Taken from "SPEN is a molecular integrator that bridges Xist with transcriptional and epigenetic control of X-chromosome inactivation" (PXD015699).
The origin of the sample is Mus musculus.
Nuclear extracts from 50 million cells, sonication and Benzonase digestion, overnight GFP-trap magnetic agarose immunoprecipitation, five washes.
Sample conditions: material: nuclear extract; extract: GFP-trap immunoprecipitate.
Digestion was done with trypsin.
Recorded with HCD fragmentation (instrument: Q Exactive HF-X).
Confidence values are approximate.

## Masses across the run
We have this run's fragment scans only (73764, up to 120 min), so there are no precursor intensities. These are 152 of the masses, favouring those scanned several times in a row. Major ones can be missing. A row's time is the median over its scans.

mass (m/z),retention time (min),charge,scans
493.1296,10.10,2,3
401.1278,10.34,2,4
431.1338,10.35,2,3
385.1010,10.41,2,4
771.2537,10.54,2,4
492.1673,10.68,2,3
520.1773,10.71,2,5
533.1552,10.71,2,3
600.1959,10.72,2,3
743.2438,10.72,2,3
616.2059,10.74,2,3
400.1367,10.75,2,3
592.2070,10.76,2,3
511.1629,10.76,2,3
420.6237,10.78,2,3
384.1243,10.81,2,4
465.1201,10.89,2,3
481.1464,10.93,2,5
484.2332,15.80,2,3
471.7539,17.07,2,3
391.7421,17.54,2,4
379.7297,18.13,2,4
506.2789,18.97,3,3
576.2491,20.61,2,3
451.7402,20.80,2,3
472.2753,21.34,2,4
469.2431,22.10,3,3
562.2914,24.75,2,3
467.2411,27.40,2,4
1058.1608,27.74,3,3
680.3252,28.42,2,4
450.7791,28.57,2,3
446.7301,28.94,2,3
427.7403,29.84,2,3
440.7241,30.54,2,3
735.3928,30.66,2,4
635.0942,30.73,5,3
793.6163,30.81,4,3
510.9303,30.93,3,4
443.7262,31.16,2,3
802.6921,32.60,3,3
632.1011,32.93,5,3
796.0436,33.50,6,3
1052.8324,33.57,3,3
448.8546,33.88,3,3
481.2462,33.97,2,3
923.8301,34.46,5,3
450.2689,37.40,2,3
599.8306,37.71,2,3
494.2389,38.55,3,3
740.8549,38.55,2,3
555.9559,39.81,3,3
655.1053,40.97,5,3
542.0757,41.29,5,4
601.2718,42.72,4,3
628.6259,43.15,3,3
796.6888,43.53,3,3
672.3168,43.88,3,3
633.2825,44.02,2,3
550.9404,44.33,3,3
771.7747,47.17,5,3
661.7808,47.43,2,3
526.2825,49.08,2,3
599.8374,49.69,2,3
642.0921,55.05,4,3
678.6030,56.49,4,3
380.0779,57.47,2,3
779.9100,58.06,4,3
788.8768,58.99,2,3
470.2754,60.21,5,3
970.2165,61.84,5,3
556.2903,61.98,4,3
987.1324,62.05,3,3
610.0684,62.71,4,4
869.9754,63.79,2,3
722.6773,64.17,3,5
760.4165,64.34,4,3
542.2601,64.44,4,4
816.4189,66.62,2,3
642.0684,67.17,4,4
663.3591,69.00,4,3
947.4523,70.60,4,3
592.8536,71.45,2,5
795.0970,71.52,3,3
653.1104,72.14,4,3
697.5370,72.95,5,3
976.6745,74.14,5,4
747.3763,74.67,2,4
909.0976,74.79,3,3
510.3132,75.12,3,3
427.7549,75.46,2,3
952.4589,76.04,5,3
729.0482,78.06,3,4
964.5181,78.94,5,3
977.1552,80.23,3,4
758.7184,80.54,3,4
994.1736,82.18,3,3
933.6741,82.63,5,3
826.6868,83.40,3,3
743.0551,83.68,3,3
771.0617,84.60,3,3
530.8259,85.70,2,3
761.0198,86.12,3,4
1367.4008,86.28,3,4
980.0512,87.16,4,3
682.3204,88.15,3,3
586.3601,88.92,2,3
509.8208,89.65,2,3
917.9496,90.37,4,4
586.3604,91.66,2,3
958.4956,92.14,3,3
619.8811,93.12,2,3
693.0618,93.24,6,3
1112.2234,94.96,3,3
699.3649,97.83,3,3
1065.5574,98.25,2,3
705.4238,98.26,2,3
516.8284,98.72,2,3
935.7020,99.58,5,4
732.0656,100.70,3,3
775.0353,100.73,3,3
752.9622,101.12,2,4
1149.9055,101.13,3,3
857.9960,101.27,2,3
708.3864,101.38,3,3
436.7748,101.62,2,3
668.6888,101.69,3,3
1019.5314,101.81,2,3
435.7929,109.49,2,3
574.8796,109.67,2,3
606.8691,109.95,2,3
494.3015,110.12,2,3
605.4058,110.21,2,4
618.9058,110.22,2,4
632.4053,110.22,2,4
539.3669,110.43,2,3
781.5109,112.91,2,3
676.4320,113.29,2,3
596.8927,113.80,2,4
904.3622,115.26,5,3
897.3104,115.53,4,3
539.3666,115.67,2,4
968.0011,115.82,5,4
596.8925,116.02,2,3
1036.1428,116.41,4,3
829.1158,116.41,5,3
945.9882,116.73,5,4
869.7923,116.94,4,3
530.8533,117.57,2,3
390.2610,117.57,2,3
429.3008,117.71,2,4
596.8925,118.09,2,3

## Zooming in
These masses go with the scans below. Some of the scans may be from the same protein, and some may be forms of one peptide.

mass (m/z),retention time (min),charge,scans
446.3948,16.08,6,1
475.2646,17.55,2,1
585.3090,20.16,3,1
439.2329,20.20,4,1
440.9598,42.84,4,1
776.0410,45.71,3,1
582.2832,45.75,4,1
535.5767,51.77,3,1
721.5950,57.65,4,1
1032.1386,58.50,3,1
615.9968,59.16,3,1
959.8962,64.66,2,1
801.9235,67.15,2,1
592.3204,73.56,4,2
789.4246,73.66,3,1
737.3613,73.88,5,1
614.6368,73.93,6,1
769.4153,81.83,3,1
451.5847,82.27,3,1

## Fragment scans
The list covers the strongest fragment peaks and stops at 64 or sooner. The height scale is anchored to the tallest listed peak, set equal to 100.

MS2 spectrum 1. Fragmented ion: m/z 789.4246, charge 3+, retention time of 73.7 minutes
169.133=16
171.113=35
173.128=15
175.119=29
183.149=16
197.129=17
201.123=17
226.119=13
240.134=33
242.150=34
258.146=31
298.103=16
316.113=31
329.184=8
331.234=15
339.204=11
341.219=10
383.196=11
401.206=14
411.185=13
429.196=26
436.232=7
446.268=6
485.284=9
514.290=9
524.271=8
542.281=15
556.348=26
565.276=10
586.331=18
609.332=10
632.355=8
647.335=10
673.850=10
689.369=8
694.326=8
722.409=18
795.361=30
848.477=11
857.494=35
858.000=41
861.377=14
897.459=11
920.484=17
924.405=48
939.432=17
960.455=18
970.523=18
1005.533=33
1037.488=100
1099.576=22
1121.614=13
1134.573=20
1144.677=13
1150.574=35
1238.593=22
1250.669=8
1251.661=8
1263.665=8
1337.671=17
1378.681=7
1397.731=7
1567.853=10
Labelled peaks: 171.113 [b2] | 201.123 [y2-NH3] | 240.134 [b3-H2O] | 258.146 [b3] | 329.184 [internal-ASVA] | 331.234 [y3] | 339.204 [b4-H2O] | 446.268 [y4] | 609.332 [y5] | 722.409 [y6] | 848.477 [y15^2+] | 1005.533 [y18^2+] | 1099.576 [b11-NH3] | 1121.614 [y10] | 1250.669 [y11] | 1251.661 [y11 M+1] | 1397.731 [y12] | 1567.853 [y14]
Possible sequences:
1. VASVAENKGLFEEAAKLYDLAK (prob. 99%)
Protein: Nuclear pore complex protein Nup93 (Nup93, Q8BJ71)

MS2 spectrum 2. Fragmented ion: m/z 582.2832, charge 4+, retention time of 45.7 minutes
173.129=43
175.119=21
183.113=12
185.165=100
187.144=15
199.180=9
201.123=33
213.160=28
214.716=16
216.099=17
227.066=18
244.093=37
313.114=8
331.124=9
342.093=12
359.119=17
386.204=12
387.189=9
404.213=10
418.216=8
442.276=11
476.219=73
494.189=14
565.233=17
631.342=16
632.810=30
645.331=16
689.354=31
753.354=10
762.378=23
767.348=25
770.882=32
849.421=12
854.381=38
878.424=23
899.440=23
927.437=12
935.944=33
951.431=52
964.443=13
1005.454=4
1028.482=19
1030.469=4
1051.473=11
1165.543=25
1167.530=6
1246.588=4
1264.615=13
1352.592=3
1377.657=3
Labelled peaks: 185.165 [a2] | 213.160 [b2] | 216.099 [internal-SQ] | 244.093 [internal-DQ] | 313.114 [internal-QDS-H2O] | 331.124 [internal-QDS] | 359.119 [internal-DQD] | 386.204 [y3-H2O] | 387.189 [y3-NH3] | 404.213 [y3] | 494.189 [internal-DSQY] | 631.342 [y5] | 632.810 [y10^2+] | 689.354 [y11^2+] | 762.378 [y6] | 770.882 [y12^2+] | 878.424 [y14^2+] | 899.440 [y7] | 927.437 [y15-NH3^2+] | 935.944 [y15^2+] | 1028.482 [y8] | 1165.543 [y9] | 1264.615 [y10]
Possible sequences:
1. VLDQDSQYIVHEHMNIQEK (prob. 99%)
Protein: Zinc finger protein 989 (Zfp989, H3BLB0)

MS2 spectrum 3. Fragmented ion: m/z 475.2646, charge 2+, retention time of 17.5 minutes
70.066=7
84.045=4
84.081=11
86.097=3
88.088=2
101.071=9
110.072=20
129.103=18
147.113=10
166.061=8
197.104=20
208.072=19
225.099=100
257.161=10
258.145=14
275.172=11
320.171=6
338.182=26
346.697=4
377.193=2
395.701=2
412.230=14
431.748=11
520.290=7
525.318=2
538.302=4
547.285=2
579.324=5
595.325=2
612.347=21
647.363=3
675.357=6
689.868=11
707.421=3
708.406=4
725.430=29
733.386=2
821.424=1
Labelled peaks: 84.045 [imm. Q-NH3] | 84.081 [imm. K-NH3] | 86.097 [imm. L/I] | 101.071 [imm. Q] | 110.072 [imm. H] | 129.103 [y1-H2O] | 147.113 [y1] | 197.104 [a2] | 225.099 [b2] | 257.161 [y2-H2O] | 258.145 [y2-NH3] | 275.172 [y2] | 320.171 [b3-H2O] | 338.182 [b3] | 412.230 [y3] | 431.748 [y7^2+] | 520.290 [b5-H2O] | 525.318 [y4] | 538.302 [b5] | 595.325 [y5-NH3] | 612.347 [y5] | 647.363 [a6] | 675.357 [b6] | 707.421 [y6-H2O] | 708.406 [y6-NH3] | 725.430 [y6]
Possible sequences:
1. SHLSIHQK (prob. 99%)
Protein: Zinc finger protein 989 (Zfp989, H3BLB0)

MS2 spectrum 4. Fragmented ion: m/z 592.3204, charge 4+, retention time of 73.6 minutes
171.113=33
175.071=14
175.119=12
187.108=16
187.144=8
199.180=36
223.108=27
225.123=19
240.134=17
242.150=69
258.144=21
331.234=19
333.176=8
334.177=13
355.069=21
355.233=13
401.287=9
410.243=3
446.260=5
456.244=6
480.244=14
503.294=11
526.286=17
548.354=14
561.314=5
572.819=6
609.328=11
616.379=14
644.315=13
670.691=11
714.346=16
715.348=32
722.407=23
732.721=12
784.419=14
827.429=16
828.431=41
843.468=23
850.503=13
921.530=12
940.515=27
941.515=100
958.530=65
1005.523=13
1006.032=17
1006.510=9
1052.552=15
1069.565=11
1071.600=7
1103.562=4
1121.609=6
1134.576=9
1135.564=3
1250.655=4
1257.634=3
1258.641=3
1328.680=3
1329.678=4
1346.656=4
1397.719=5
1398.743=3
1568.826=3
The same neutral mass as scan 1, in a different charge state and at about the same time. The peaks in common include scan 1's y3, y4, y5, y6, y10, y11, y12 and y18^2+.
Labelled peaks: 171.113 [b2] | 240.134 [b3-H2O] | 258.144 [b3] | 331.234 [y3] | 410.243 [b5-H2O] | 446.260 [y4] | 561.314 [y10^2+] | 609.328 [y5] | 670.691 [y18^3+] | 722.407 [y6] | 732.721 [y20^3+] | 784.419 [y14^2+] | 850.503 [y7] | 921.530 [y8] | 1005.523 [y18^2+] | 1006.032 [y18^2+ M+1] | 1121.609 [y10] | 1250.655 [y11] | 1397.719 [y12]
Possible sequences:
1. VASVAENKGLFEEAAKLYDLAK (prob. 99%)
Protein: Nuclear pore complex protein Nup93 (Nup93, Q8BJ71)
Likely interfering peptide: IQLLAYFGEK [z=2] - 242.150 [b2] | 333.176 [y3] | 355.233 [b3] | 480.244 [y4] | 714.346 [y6] | 827.429 [y7] | 940.515 [y8]

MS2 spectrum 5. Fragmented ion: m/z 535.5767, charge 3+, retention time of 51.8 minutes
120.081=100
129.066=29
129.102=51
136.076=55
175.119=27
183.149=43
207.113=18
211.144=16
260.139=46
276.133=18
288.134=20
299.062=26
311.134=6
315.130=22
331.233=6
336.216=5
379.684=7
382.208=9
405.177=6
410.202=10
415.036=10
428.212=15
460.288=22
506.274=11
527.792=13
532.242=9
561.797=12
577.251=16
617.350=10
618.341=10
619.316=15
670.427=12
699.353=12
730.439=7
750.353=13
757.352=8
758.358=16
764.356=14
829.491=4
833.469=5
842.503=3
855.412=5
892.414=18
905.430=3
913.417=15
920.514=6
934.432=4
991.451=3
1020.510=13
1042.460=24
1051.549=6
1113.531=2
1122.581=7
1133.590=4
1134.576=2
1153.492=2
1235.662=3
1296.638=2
Labelled peaks: 120.081 [imm. F] | 136.076 [imm. Y] | 175.119 [y1] | 260.139 [a2] | 288.134 [b2] | 405.177 [internal-FQE] | 577.251 [y9-NH3^2+] | 619.316 [y5] | 750.353 [y6] | 913.417 [y7] | 1042.460 [y8] | 1153.492 [y9-NH3]
Possible sequences:
1. TWFQEYMNSKDR (prob. 99%)
Protein: Nuclear pore complex protein Nup93 (Nup93, Q8BJ71)

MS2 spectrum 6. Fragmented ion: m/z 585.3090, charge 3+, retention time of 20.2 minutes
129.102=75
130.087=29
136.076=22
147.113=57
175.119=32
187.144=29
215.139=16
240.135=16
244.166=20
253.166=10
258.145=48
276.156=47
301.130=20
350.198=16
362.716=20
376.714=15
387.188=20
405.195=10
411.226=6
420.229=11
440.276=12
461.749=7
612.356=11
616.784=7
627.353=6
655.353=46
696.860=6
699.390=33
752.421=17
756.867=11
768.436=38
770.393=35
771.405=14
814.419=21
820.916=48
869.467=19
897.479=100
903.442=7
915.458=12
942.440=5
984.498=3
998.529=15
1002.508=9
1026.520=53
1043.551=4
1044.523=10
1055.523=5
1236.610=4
Labelled peaks: 129.102 [y1-H2O] | 130.087 [y1-NH3] | 147.113 [y1] | 187.144 [a2] | 215.139 [b2] | 350.198 [y6^2+] | 376.714 [b6^2+] | 411.226 [b7-H2O^2+] | 420.229 [b7^2+] | 440.276 [y3] | 461.749 [b8-H2O^2+] | 612.356 [y5] | 696.860 [y12^2+] | 699.390 [y6] | 752.421 [b6] | 770.393 [y13^2+] | 814.419 [y7] | 820.916 [y14^2+] | 915.458 [y8] | 1055.523 [b9] | 1236.610 [y11]
Possible sequences:
1. LTFRPHSTDSATHRK (prob. 99%)
Protein: RNA polymerase-associated protein LEO1 (Leo1, Q5XJE5)

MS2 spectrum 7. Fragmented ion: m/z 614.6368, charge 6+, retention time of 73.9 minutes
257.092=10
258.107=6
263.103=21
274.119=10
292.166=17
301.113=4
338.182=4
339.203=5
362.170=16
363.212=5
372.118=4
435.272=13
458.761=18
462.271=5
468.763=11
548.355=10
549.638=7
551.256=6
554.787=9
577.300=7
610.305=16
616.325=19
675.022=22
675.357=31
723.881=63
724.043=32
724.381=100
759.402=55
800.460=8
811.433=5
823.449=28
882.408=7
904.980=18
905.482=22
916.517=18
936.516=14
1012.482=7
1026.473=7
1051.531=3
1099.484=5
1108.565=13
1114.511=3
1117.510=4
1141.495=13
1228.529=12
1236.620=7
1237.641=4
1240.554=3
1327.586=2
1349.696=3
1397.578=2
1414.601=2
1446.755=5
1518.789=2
Labelled peaks: 263.103 [internal-FD] | 274.119 [b2] | 292.166 [internal-YK] | 301.113 [internal-GNE] | 338.182 [internal-SLH] | 339.203 [internal-PLQ] | 362.170 [internal-VFD] | 435.272 [y3] | 462.271 [internal-VYKA] | 468.763 [y7^2+] | 548.355 [y4] | 554.787 [y9^2+] | 610.305 [y10-NH3^2+] | 675.022 [y17^3+] | 675.357 [y11^2+] | 723.881 [y12^2+] | 724.043 [y18^3+] | 724.381 [y12^2+ M+1] | 759.402 [y13^2+] | 823.449 [y14^2+] | 904.980 [y15^2+] | 905.482 [y15^2+ M+1] | 936.516 [y7] | 1051.531 [y8] | 1108.565 [y9] | 1114.511 [b10] | 1236.620 [y10] | 1349.696 [y11] | 1397.578 [b13-NH3] | 1414.601 [b13] | 1446.755 [y12]
Possible sequences:
1. WSDGSMSLHLGNEVFDVYKAPLQGDHNHLFIR (prob. 99%)
Protein: RNA polymerase-associated protein LEO1 (Leo1, Q5XJE5)

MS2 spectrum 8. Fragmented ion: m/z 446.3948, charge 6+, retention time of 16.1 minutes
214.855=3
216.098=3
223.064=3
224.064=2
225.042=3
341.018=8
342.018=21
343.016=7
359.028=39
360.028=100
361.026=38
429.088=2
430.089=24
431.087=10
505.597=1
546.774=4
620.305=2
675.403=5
Labelled peaks: nothing assigned
Possible sequences: no peptide assigned

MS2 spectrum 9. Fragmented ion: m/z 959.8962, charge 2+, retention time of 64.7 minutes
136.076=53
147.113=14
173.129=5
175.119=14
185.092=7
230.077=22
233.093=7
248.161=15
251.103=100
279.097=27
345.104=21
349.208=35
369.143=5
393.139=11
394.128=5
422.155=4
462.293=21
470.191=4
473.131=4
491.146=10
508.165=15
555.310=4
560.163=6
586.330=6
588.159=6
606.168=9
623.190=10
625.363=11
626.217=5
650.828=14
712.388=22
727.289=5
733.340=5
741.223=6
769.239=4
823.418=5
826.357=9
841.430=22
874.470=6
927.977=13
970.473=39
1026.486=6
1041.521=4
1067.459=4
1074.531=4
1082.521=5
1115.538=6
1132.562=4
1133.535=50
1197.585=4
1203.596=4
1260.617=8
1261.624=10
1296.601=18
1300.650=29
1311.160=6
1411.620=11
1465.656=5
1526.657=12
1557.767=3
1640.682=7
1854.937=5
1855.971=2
Labelled peaks: 136.076 [imm. Y] | 147.113 [y1] | 230.077 [internal-ND] | 248.161 [y2] | 251.103 [a2] | 279.097 [b2] | 345.104 [internal-NDD] | 349.208 [y3] | 393.139 [b3] | 422.155 [internal-YEE] | 462.293 [y4] | 491.146 [b4-NH3] | 508.165 [b4] | 606.168 [b5-NH3] | 623.190 [b5] | 712.388 [y6] | 769.239 [b6-NH3] | 823.418 [y7-H2O] | 841.430 [y7] | 970.473 [y8] | 1133.535 [y9] | 1296.601 [y10] | 1411.620 [y11] | 1526.657 [y12] | 1640.682 [y13]
Possible sequences:
1. DYNDDYYEESYLTTK (prob. 99%)
Protein: Emerin (Emd, O08579)

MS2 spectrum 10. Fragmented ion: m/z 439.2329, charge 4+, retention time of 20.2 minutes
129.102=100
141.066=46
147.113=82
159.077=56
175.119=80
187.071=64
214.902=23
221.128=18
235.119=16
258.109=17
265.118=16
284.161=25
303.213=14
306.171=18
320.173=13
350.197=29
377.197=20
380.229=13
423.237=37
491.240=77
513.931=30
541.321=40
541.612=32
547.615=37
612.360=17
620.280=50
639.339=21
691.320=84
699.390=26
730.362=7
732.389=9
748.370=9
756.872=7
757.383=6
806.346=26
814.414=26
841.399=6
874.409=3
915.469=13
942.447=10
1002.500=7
The same neutral mass as scan 6, at another charge and at about the same time. Recurring here: that scan's y1, y5, y6, y6^2+, y7 and y8.
Labelled peaks: 129.102 [y1-H2O] | 147.113 [y1] | 303.213 [y2] | 350.197 [y6^2+] | 513.931 [y13^3+] | 541.321 [y4] | 547.615 [y14^3+] | 612.360 [y5] | 699.390 [y6] | 814.414 [y7] | 915.469 [y8] | 1002.500 [y9]
Possible sequences:
1. LTFRPHSTDSATHRK (prob. 99%)
Protein: RNA polymerase-associated protein LEO1 (Leo1, Q5XJE5)
Likely interfering peptide: ADAENAMR [z=2] - 175.119 [y1] | 187.071 [b2] | 258.109 [b3] | 377.197 [y3] | 491.240 [y4] | 620.280 [y5] | 691.320 [y6] | 806.346 [y7]

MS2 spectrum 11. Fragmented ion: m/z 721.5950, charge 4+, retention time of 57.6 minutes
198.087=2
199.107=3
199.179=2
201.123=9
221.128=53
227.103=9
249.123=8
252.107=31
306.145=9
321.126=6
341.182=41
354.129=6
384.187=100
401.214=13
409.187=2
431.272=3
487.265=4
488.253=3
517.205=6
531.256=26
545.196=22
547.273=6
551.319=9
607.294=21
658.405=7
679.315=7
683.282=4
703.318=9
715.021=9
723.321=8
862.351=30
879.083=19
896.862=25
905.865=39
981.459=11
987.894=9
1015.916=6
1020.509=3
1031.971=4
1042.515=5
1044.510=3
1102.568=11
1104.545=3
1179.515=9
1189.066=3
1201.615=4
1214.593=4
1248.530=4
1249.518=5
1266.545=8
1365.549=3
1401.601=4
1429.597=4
Labelled peaks: 221.128 [a2] | 249.123 [b2] | 306.145 [b3] | 401.214 [y9^3+] | 431.272 [y3] | 487.265 [y7^2+] | 658.405 [y5] | 879.083 [y21^3+] | 1102.568 [y8]
Possible sequences:
1. TFGMAEEYHRESMLVEWEQVKQR (prob. 90%)
Protein: Nuclear pore complex protein Nup93 (Nup93, Q8BJ71)

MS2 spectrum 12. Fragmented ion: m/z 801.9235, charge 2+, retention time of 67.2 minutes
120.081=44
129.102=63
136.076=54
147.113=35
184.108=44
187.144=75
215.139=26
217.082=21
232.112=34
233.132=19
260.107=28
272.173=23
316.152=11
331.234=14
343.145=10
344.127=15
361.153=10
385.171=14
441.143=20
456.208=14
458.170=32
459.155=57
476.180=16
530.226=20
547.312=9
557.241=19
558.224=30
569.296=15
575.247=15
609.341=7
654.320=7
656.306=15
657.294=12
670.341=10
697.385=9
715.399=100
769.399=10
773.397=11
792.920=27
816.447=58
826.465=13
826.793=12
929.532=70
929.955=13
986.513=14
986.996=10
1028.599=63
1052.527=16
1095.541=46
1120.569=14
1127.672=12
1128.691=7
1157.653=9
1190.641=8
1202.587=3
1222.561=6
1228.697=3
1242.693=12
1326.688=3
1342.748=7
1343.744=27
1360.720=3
Labelled peaks: 129.102 [y1-H2O] | 147.113 [y1] | 187.144 [internal-LT-CO] | 215.139 [internal-LT] | 217.082 [internal-TD] | 232.112 [a2] | 260.107 [b2] | 316.152 [internal-TDV] | 331.234 [y3] | 343.145 [b3-H2O] | 344.127 [b3-NH3] | 361.153 [b3] | 385.171 [internal-PATD] | 456.208 [internal-PATDA] | 458.170 [b4-H2O] | 459.155 [b4-NH3] | 476.180 [b4] | 547.312 [y5] | 557.241 [b5-H2O] | 558.224 [b5-NH3] | 569.296 [internal-PATDAL] | 575.247 [b5] | 656.306 [b6-H2O] | 657.294 [b6-NH3] | 697.385 [y7-H2O] | 715.399 [y7] | 769.399 [b7-H2O] | 792.920 [prec-H2O^2+] | 816.447 [y8] | 929.532 [y9] | 1028.599 [y10] | 1127.672 [y11] | 1242.693 [y12] | 1343.744 [y13]
Possible sequences:
1. QMTDVVLTPATDALK (prob. 99%)
Protein: Nuclear pore complex protein Nup93 (Nup93, Q8BJ71)

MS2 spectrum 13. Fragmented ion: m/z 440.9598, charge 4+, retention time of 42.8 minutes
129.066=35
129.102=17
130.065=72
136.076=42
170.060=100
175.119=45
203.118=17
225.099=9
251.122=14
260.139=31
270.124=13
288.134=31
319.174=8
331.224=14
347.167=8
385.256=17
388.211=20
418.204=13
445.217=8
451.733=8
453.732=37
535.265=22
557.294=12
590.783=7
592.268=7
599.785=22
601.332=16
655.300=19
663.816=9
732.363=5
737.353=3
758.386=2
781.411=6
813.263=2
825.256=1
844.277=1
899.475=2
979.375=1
Labelled peaks: 136.076 [imm. Y] | 175.119 [y1] | 260.139 [a2] | 270.124 [b2-H2O] | 288.134 [b2] | 331.224 [y2] | 388.211 [y6^2+] | 445.217 [y7-NH3^2+] | 453.732 [y7^2+] | 535.265 [y8^2+] | 590.783 [y9-H2O^2+] | 599.785 [y9^2+] | 655.300 [y10-NH3^2+] | 663.816 [y10^2+] | 737.353 [y11^2+] | 758.386 [y6-NH3]
Possible sequences:
1. TWFQEYMNSKDRR (prob. 99%)
Protein: Nuclear pore complex protein Nup93 (Nup93, Q8BJ71)

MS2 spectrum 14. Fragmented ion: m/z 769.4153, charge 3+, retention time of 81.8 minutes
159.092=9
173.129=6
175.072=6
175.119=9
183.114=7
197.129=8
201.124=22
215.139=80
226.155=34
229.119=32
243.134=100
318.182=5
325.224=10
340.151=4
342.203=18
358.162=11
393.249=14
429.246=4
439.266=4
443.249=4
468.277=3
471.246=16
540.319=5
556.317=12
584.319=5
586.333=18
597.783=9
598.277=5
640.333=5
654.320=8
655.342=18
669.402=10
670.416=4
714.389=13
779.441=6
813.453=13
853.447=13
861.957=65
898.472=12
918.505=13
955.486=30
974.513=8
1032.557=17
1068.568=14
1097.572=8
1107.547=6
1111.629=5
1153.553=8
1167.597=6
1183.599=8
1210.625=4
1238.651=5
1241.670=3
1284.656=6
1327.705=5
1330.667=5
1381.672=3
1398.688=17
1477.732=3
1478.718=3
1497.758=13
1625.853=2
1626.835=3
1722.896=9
Labelled peaks: 197.129 [y3^2+] | 201.124 [internal-EV-CO] | 215.139 [a2] | 226.155 [internal-PK] | 229.119 [internal-EV] | 243.134 [b2] | 325.224 [internal-PKV] | 340.151 [internal-EVE-H2O] | 342.203 [b3] | 358.162 [internal-EVE] | 393.249 [y3] | 439.266 [internal-PKVN] | 443.249 [a4] | 471.246 [b4] | 556.317 [y4] | 655.342 [internal-PKVNTD] | 669.402 [y5] | 853.447 [y15-NH3^2+] | 861.957 [y15^2+] | 898.472 [y7] | 918.505 [y16^2+] | 955.486 [y8] | 974.513 [y17-NH3^2+] | 1032.557 [y18^2+] | 1068.568 [y9] | 1183.599 [y10] | 1238.651 [b11] | 1284.656 [y11] | 1381.672 [y12-NH3] | 1398.688 [y12] | 1497.758 [y13] | 1625.853 [y14] | 1722.896 [y15]
Possible sequences:
1. IEVEIPKVNTDLGNDLYFVK (prob. 99%)
Protein: RNA polymerase-associated protein LEO1 (Leo1, Q5XJE5)

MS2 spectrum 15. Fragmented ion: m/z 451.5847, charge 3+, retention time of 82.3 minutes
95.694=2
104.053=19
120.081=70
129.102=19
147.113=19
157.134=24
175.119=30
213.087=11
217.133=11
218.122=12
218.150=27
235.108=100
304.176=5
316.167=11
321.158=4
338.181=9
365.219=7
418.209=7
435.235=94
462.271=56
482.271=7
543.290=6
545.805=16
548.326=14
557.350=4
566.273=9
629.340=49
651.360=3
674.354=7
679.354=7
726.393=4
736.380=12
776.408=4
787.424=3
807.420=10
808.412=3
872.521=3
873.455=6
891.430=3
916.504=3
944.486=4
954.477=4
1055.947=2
Labelled peaks: 104.053 [imm. M] | 120.081 [imm. F] | 157.134 [a2] | 175.119 [y1] | 218.122 [y3^2+] | 321.158 [y2-NH3] | 338.181 [y2] | 418.209 [y3-NH3] | 435.235 [y3] | 548.326 [y4] | 679.354 [y5] | 736.380 [y6] | 787.424 [b8-H2O] | 807.420 [y7] | 954.477 [y8]
Possible sequences:
1. ALITFAGMIPYR (prob. 99%)
Protein: Nuclear pore complex protein Nup93 (Nup93, Q8BJ71)

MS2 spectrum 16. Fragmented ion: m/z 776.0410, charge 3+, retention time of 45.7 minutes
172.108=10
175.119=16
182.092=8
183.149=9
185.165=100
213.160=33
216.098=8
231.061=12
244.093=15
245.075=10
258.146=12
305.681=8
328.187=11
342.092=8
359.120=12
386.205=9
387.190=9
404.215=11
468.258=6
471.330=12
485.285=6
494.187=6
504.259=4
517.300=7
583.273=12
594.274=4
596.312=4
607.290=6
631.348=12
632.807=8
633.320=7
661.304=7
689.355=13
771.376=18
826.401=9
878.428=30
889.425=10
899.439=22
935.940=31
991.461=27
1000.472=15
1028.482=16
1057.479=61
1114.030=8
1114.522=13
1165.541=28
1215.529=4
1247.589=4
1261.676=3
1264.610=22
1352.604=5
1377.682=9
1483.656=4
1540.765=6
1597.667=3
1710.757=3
The same neutral mass as scan 2, at another charge and at about the same time. Recurring here: that scan's y7, y8, y9, y10, y10^2+, y11^2+, y14^2+ and y15^2+.
Labelled peaks: 185.165 [a2] | 213.160 [b2] | 216.098 [internal-SQ] | 244.093 [internal-DQ] | 258.146 [y2-H2O] | 328.187 [b3] | 359.120 [internal-DQD] | 386.205 [y3-H2O] | 387.190 [y3-NH3] | 404.215 [y3] | 494.187 [internal-DSQY] | 517.300 [y4] | 583.273 [y9^2+] | 631.348 [y5] | 632.807 [y10^2+] | 689.355 [y11^2+] | 826.401 [y13-NH3^2+] | 878.428 [y14^2+] | 899.439 [y7] | 935.940 [y15^2+] | 991.461 [y16-NH3^2+] | 1028.482 [y8] | 1057.479 [y17^2+] | 1114.030 [y18^2+] | 1114.522 [y18^2+ M+1] | 1165.541 [y9] | 1247.589 [y10-NH3] | 1264.610 [y10] | 1377.682 [y11] | 1540.765 [y12]
Possible sequences:
1. VLDQDSQYIVHEHMNIQEK (prob. 99%)
Protein: Zinc finger protein 989 (Zfp989, H3BLB0)

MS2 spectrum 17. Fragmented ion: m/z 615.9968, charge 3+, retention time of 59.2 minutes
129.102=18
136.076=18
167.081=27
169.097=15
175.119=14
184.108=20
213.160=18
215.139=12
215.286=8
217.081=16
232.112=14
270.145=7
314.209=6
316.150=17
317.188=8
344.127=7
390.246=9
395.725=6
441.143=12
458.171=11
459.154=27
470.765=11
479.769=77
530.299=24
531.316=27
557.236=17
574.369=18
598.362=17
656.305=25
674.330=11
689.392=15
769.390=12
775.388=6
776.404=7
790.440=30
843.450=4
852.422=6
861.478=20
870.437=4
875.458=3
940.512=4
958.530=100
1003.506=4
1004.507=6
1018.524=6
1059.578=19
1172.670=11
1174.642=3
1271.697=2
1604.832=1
Compared with scan 12, the neutral mass is about 243.14 Da heavier. Moved by the same mass: scan 12's y1 to 390.246 (y3 here), y3 to 574.369 (y5 here), y5 to 790.440 (y7 here), y7 to 958.530 (y9 here), y8 to 1059.578 (y10 here).
Labelled peaks: 169.097 [internal-PA] | 175.119 [y1] | 213.160 [internal-VL] | 215.139 [internal-LT] | 217.081 [internal-TD] | 232.112 [a2] | 270.145 [internal-TPA] | 314.209 [internal-VLT] | 316.150 [internal-TDV] | 344.127 [b3-NH3] | 390.246 [y3] | 395.725 [y7^2+] | 458.171 [b4-H2O] | 459.154 [b4-NH3] | 470.765 [y9-H2O^2+] | 479.769 [y9^2+] | 530.299 [y10^2+] | 557.236 [b5-H2O] | 574.369 [y5] | 656.305 [b6-H2O] | 689.392 [y6] | 769.390 [b7-H2O] | 790.440 [y7] | 861.478 [y8] | 870.437 [b8-H2O] | 940.512 [y9-H2O] | 958.530 [y9] | 1059.578 [y10] | 1172.670 [y11]
Possible sequences:
1. QMTDVVLTPATDALKSR (prob. 99%)
Protein: Nuclear pore complex protein Nup93 (Nup93, Q8BJ71)

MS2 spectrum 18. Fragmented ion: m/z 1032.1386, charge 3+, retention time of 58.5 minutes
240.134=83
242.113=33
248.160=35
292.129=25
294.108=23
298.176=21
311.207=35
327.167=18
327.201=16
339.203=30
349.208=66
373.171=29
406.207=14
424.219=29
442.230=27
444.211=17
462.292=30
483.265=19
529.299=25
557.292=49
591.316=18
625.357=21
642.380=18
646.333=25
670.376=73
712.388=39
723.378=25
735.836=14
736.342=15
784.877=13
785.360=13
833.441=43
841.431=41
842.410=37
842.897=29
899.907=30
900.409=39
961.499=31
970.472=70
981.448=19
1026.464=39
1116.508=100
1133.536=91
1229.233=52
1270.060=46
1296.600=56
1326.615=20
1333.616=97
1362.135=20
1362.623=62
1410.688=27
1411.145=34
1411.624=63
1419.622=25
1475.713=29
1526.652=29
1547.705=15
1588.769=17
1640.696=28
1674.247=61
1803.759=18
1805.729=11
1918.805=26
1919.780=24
Relative to scan 9, the neutral mass is about 1175.62 Da heavier. Shared peaks include scan 9's y6, y7, y8, y9, y10, y11, y12 and y13.
Labelled peaks: 240.134 [b2-H2O] | 248.160 [y2] | 292.129 [internal-YQ] | 349.208 [y3] | 373.171 [b3] | 444.211 [b4] | 462.292 [y4] | 529.299 [a5] | 557.292 [b5] | 625.357 [y5] | 642.380 [a6] | 646.333 [b11^2+] | 670.376 [b6] | 712.388 [y6] | 784.877 [b13^2+] | 833.441 [b7] | 841.431 [y7] | 899.907 [b15^2+] | 900.409 [b15^2+ M+1] | 961.499 [b8] | 970.472 [y8] | 981.448 [b16^2+] | 1026.464 [prec-NH3^3+] | 1116.508 [y9-NH3] | 1133.536 [y9] | 1296.600 [y10] | 1411.624 [y11] | 1526.652 [y12] | 1547.705 [prec^2+] | 1640.696 [y13] | 1803.759 [y14]
Possible sequences:
1. KEDALLYQSKDYNDDYYEESYLTTK (prob. 99%)
Protein: Emerin (Emd, O08579)

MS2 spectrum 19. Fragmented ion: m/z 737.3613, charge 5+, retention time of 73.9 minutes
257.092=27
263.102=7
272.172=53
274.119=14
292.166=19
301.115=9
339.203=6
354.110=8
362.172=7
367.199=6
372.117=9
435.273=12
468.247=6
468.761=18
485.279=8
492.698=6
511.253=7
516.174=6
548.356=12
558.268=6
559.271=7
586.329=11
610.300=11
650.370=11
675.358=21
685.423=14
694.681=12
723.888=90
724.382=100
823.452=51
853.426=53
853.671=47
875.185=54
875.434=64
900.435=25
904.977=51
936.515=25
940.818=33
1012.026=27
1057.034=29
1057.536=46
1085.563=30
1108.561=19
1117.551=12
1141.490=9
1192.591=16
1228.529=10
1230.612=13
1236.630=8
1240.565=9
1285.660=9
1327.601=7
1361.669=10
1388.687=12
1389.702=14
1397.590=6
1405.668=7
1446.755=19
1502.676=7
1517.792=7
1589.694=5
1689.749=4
Same neutral mass as scan 7, in a different charge state and at about the same time. Recurring here: scan 7's y7^2+, y9, y10, y11^2+, y12, y12^2+, y14^2+ and y15^2+.
Labelled peaks: 274.119 [b2] | 301.115 [internal-GNE] | 339.203 [internal-PLQ] | 362.172 [internal-VFD] | 435.273 [y3] | 468.761 [y7^2+] | 511.253 [internal-PLQGD] | 548.356 [y4] | 610.300 [y10-NH3^2+] | 675.358 [y11^2+] | 685.423 [y5] | 723.888 [y12^2+] | 823.452 [y14^2+] | 904.977 [y15^2+] | 936.515 [y7] | 1012.026 [y17^2+] | 1085.563 [y18^2+] | 1108.561 [y9] | 1236.630 [y10] | 1397.590 [b13-NH3] | 1446.755 [y12] | 1517.792 [y13]
Possible sequences:
1. WSDGSMSLHLGNEVFDVYKAPLQGDHNHLFIR (prob. 90%)
Protein: RNA polymerase-associated protein LEO1 (Leo1, Q5XJE5)

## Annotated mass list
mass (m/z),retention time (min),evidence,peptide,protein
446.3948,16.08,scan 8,unassigned,-
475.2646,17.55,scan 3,SHLSIHQK,Zfp989
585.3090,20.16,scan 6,LTFRPHSTDSATHRK,Leo1
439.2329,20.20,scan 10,LTFRPHSTDSATHRK,Leo1
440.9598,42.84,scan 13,TWFQEYMNSKDRR,Nup93
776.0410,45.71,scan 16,VLDQDSQYIVHEHMNIQEK,Zfp989
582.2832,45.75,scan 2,VLDQDSQYIVHEHMNIQEK,Zfp989
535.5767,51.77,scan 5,TWFQEYMNSKDR,Nup93
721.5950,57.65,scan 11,TFGMAEEYHRESMLVEWEQVKQR,Nup93
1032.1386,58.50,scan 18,KEDALLYQSKDYNDDYYEESYLTTK,Emd
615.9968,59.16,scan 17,QMTDVVLTPATDALKSR,Nup93
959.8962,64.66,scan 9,DYNDDYYEESYLTTK,Emd
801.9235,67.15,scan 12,QMTDVVLTPATDALK,Nup93
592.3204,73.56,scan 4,VASVAENKGLFEEAAKLYDLAK,Nup93
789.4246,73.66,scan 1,VASVAENKGLFEEAAKLYDLAK,Nup93
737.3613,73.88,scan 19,WSDGSMSLHLGNEVFDVYKAPLQGDHNHLFIR,Leo1
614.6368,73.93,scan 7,WSDGSMSLHLGNEVFDVYKAPLQGDHNHLFIR,Leo1
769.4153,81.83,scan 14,IEVEIPKVNTDLGNDLYFVK,Leo1
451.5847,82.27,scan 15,ALITFAGMIPYR,Nup93

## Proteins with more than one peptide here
- Scans 1, 4, 5, 11, 12, 13, 15 and 17: 7 peptides of Nuclear pore complex protein Nup93 (Nup93, Q8BJ71). These scans cover residues 121-143, 229-245, 350-362, 612-633 and 791-802 of its 819 residues.
- Scans 2, 3 and 16: 2 peptides of Zinc finger protein 989 (Zfp989, H3BLB0). These scans cover residues 64-82 and 645-652 of its 661 residues.
- Scans 6, 7, 10, 14 and 19: 3 peptides of RNA polymerase-associated protein LEO1 (Leo1, Q5XJE5). These scans cover residues 359-378, 444-475 and 490-504 of its 667 residues.
- Scans 9 and 18: 2 peptides of Emerin (Emd, O08579). These scans cover residues 80-104 of its 259 residues.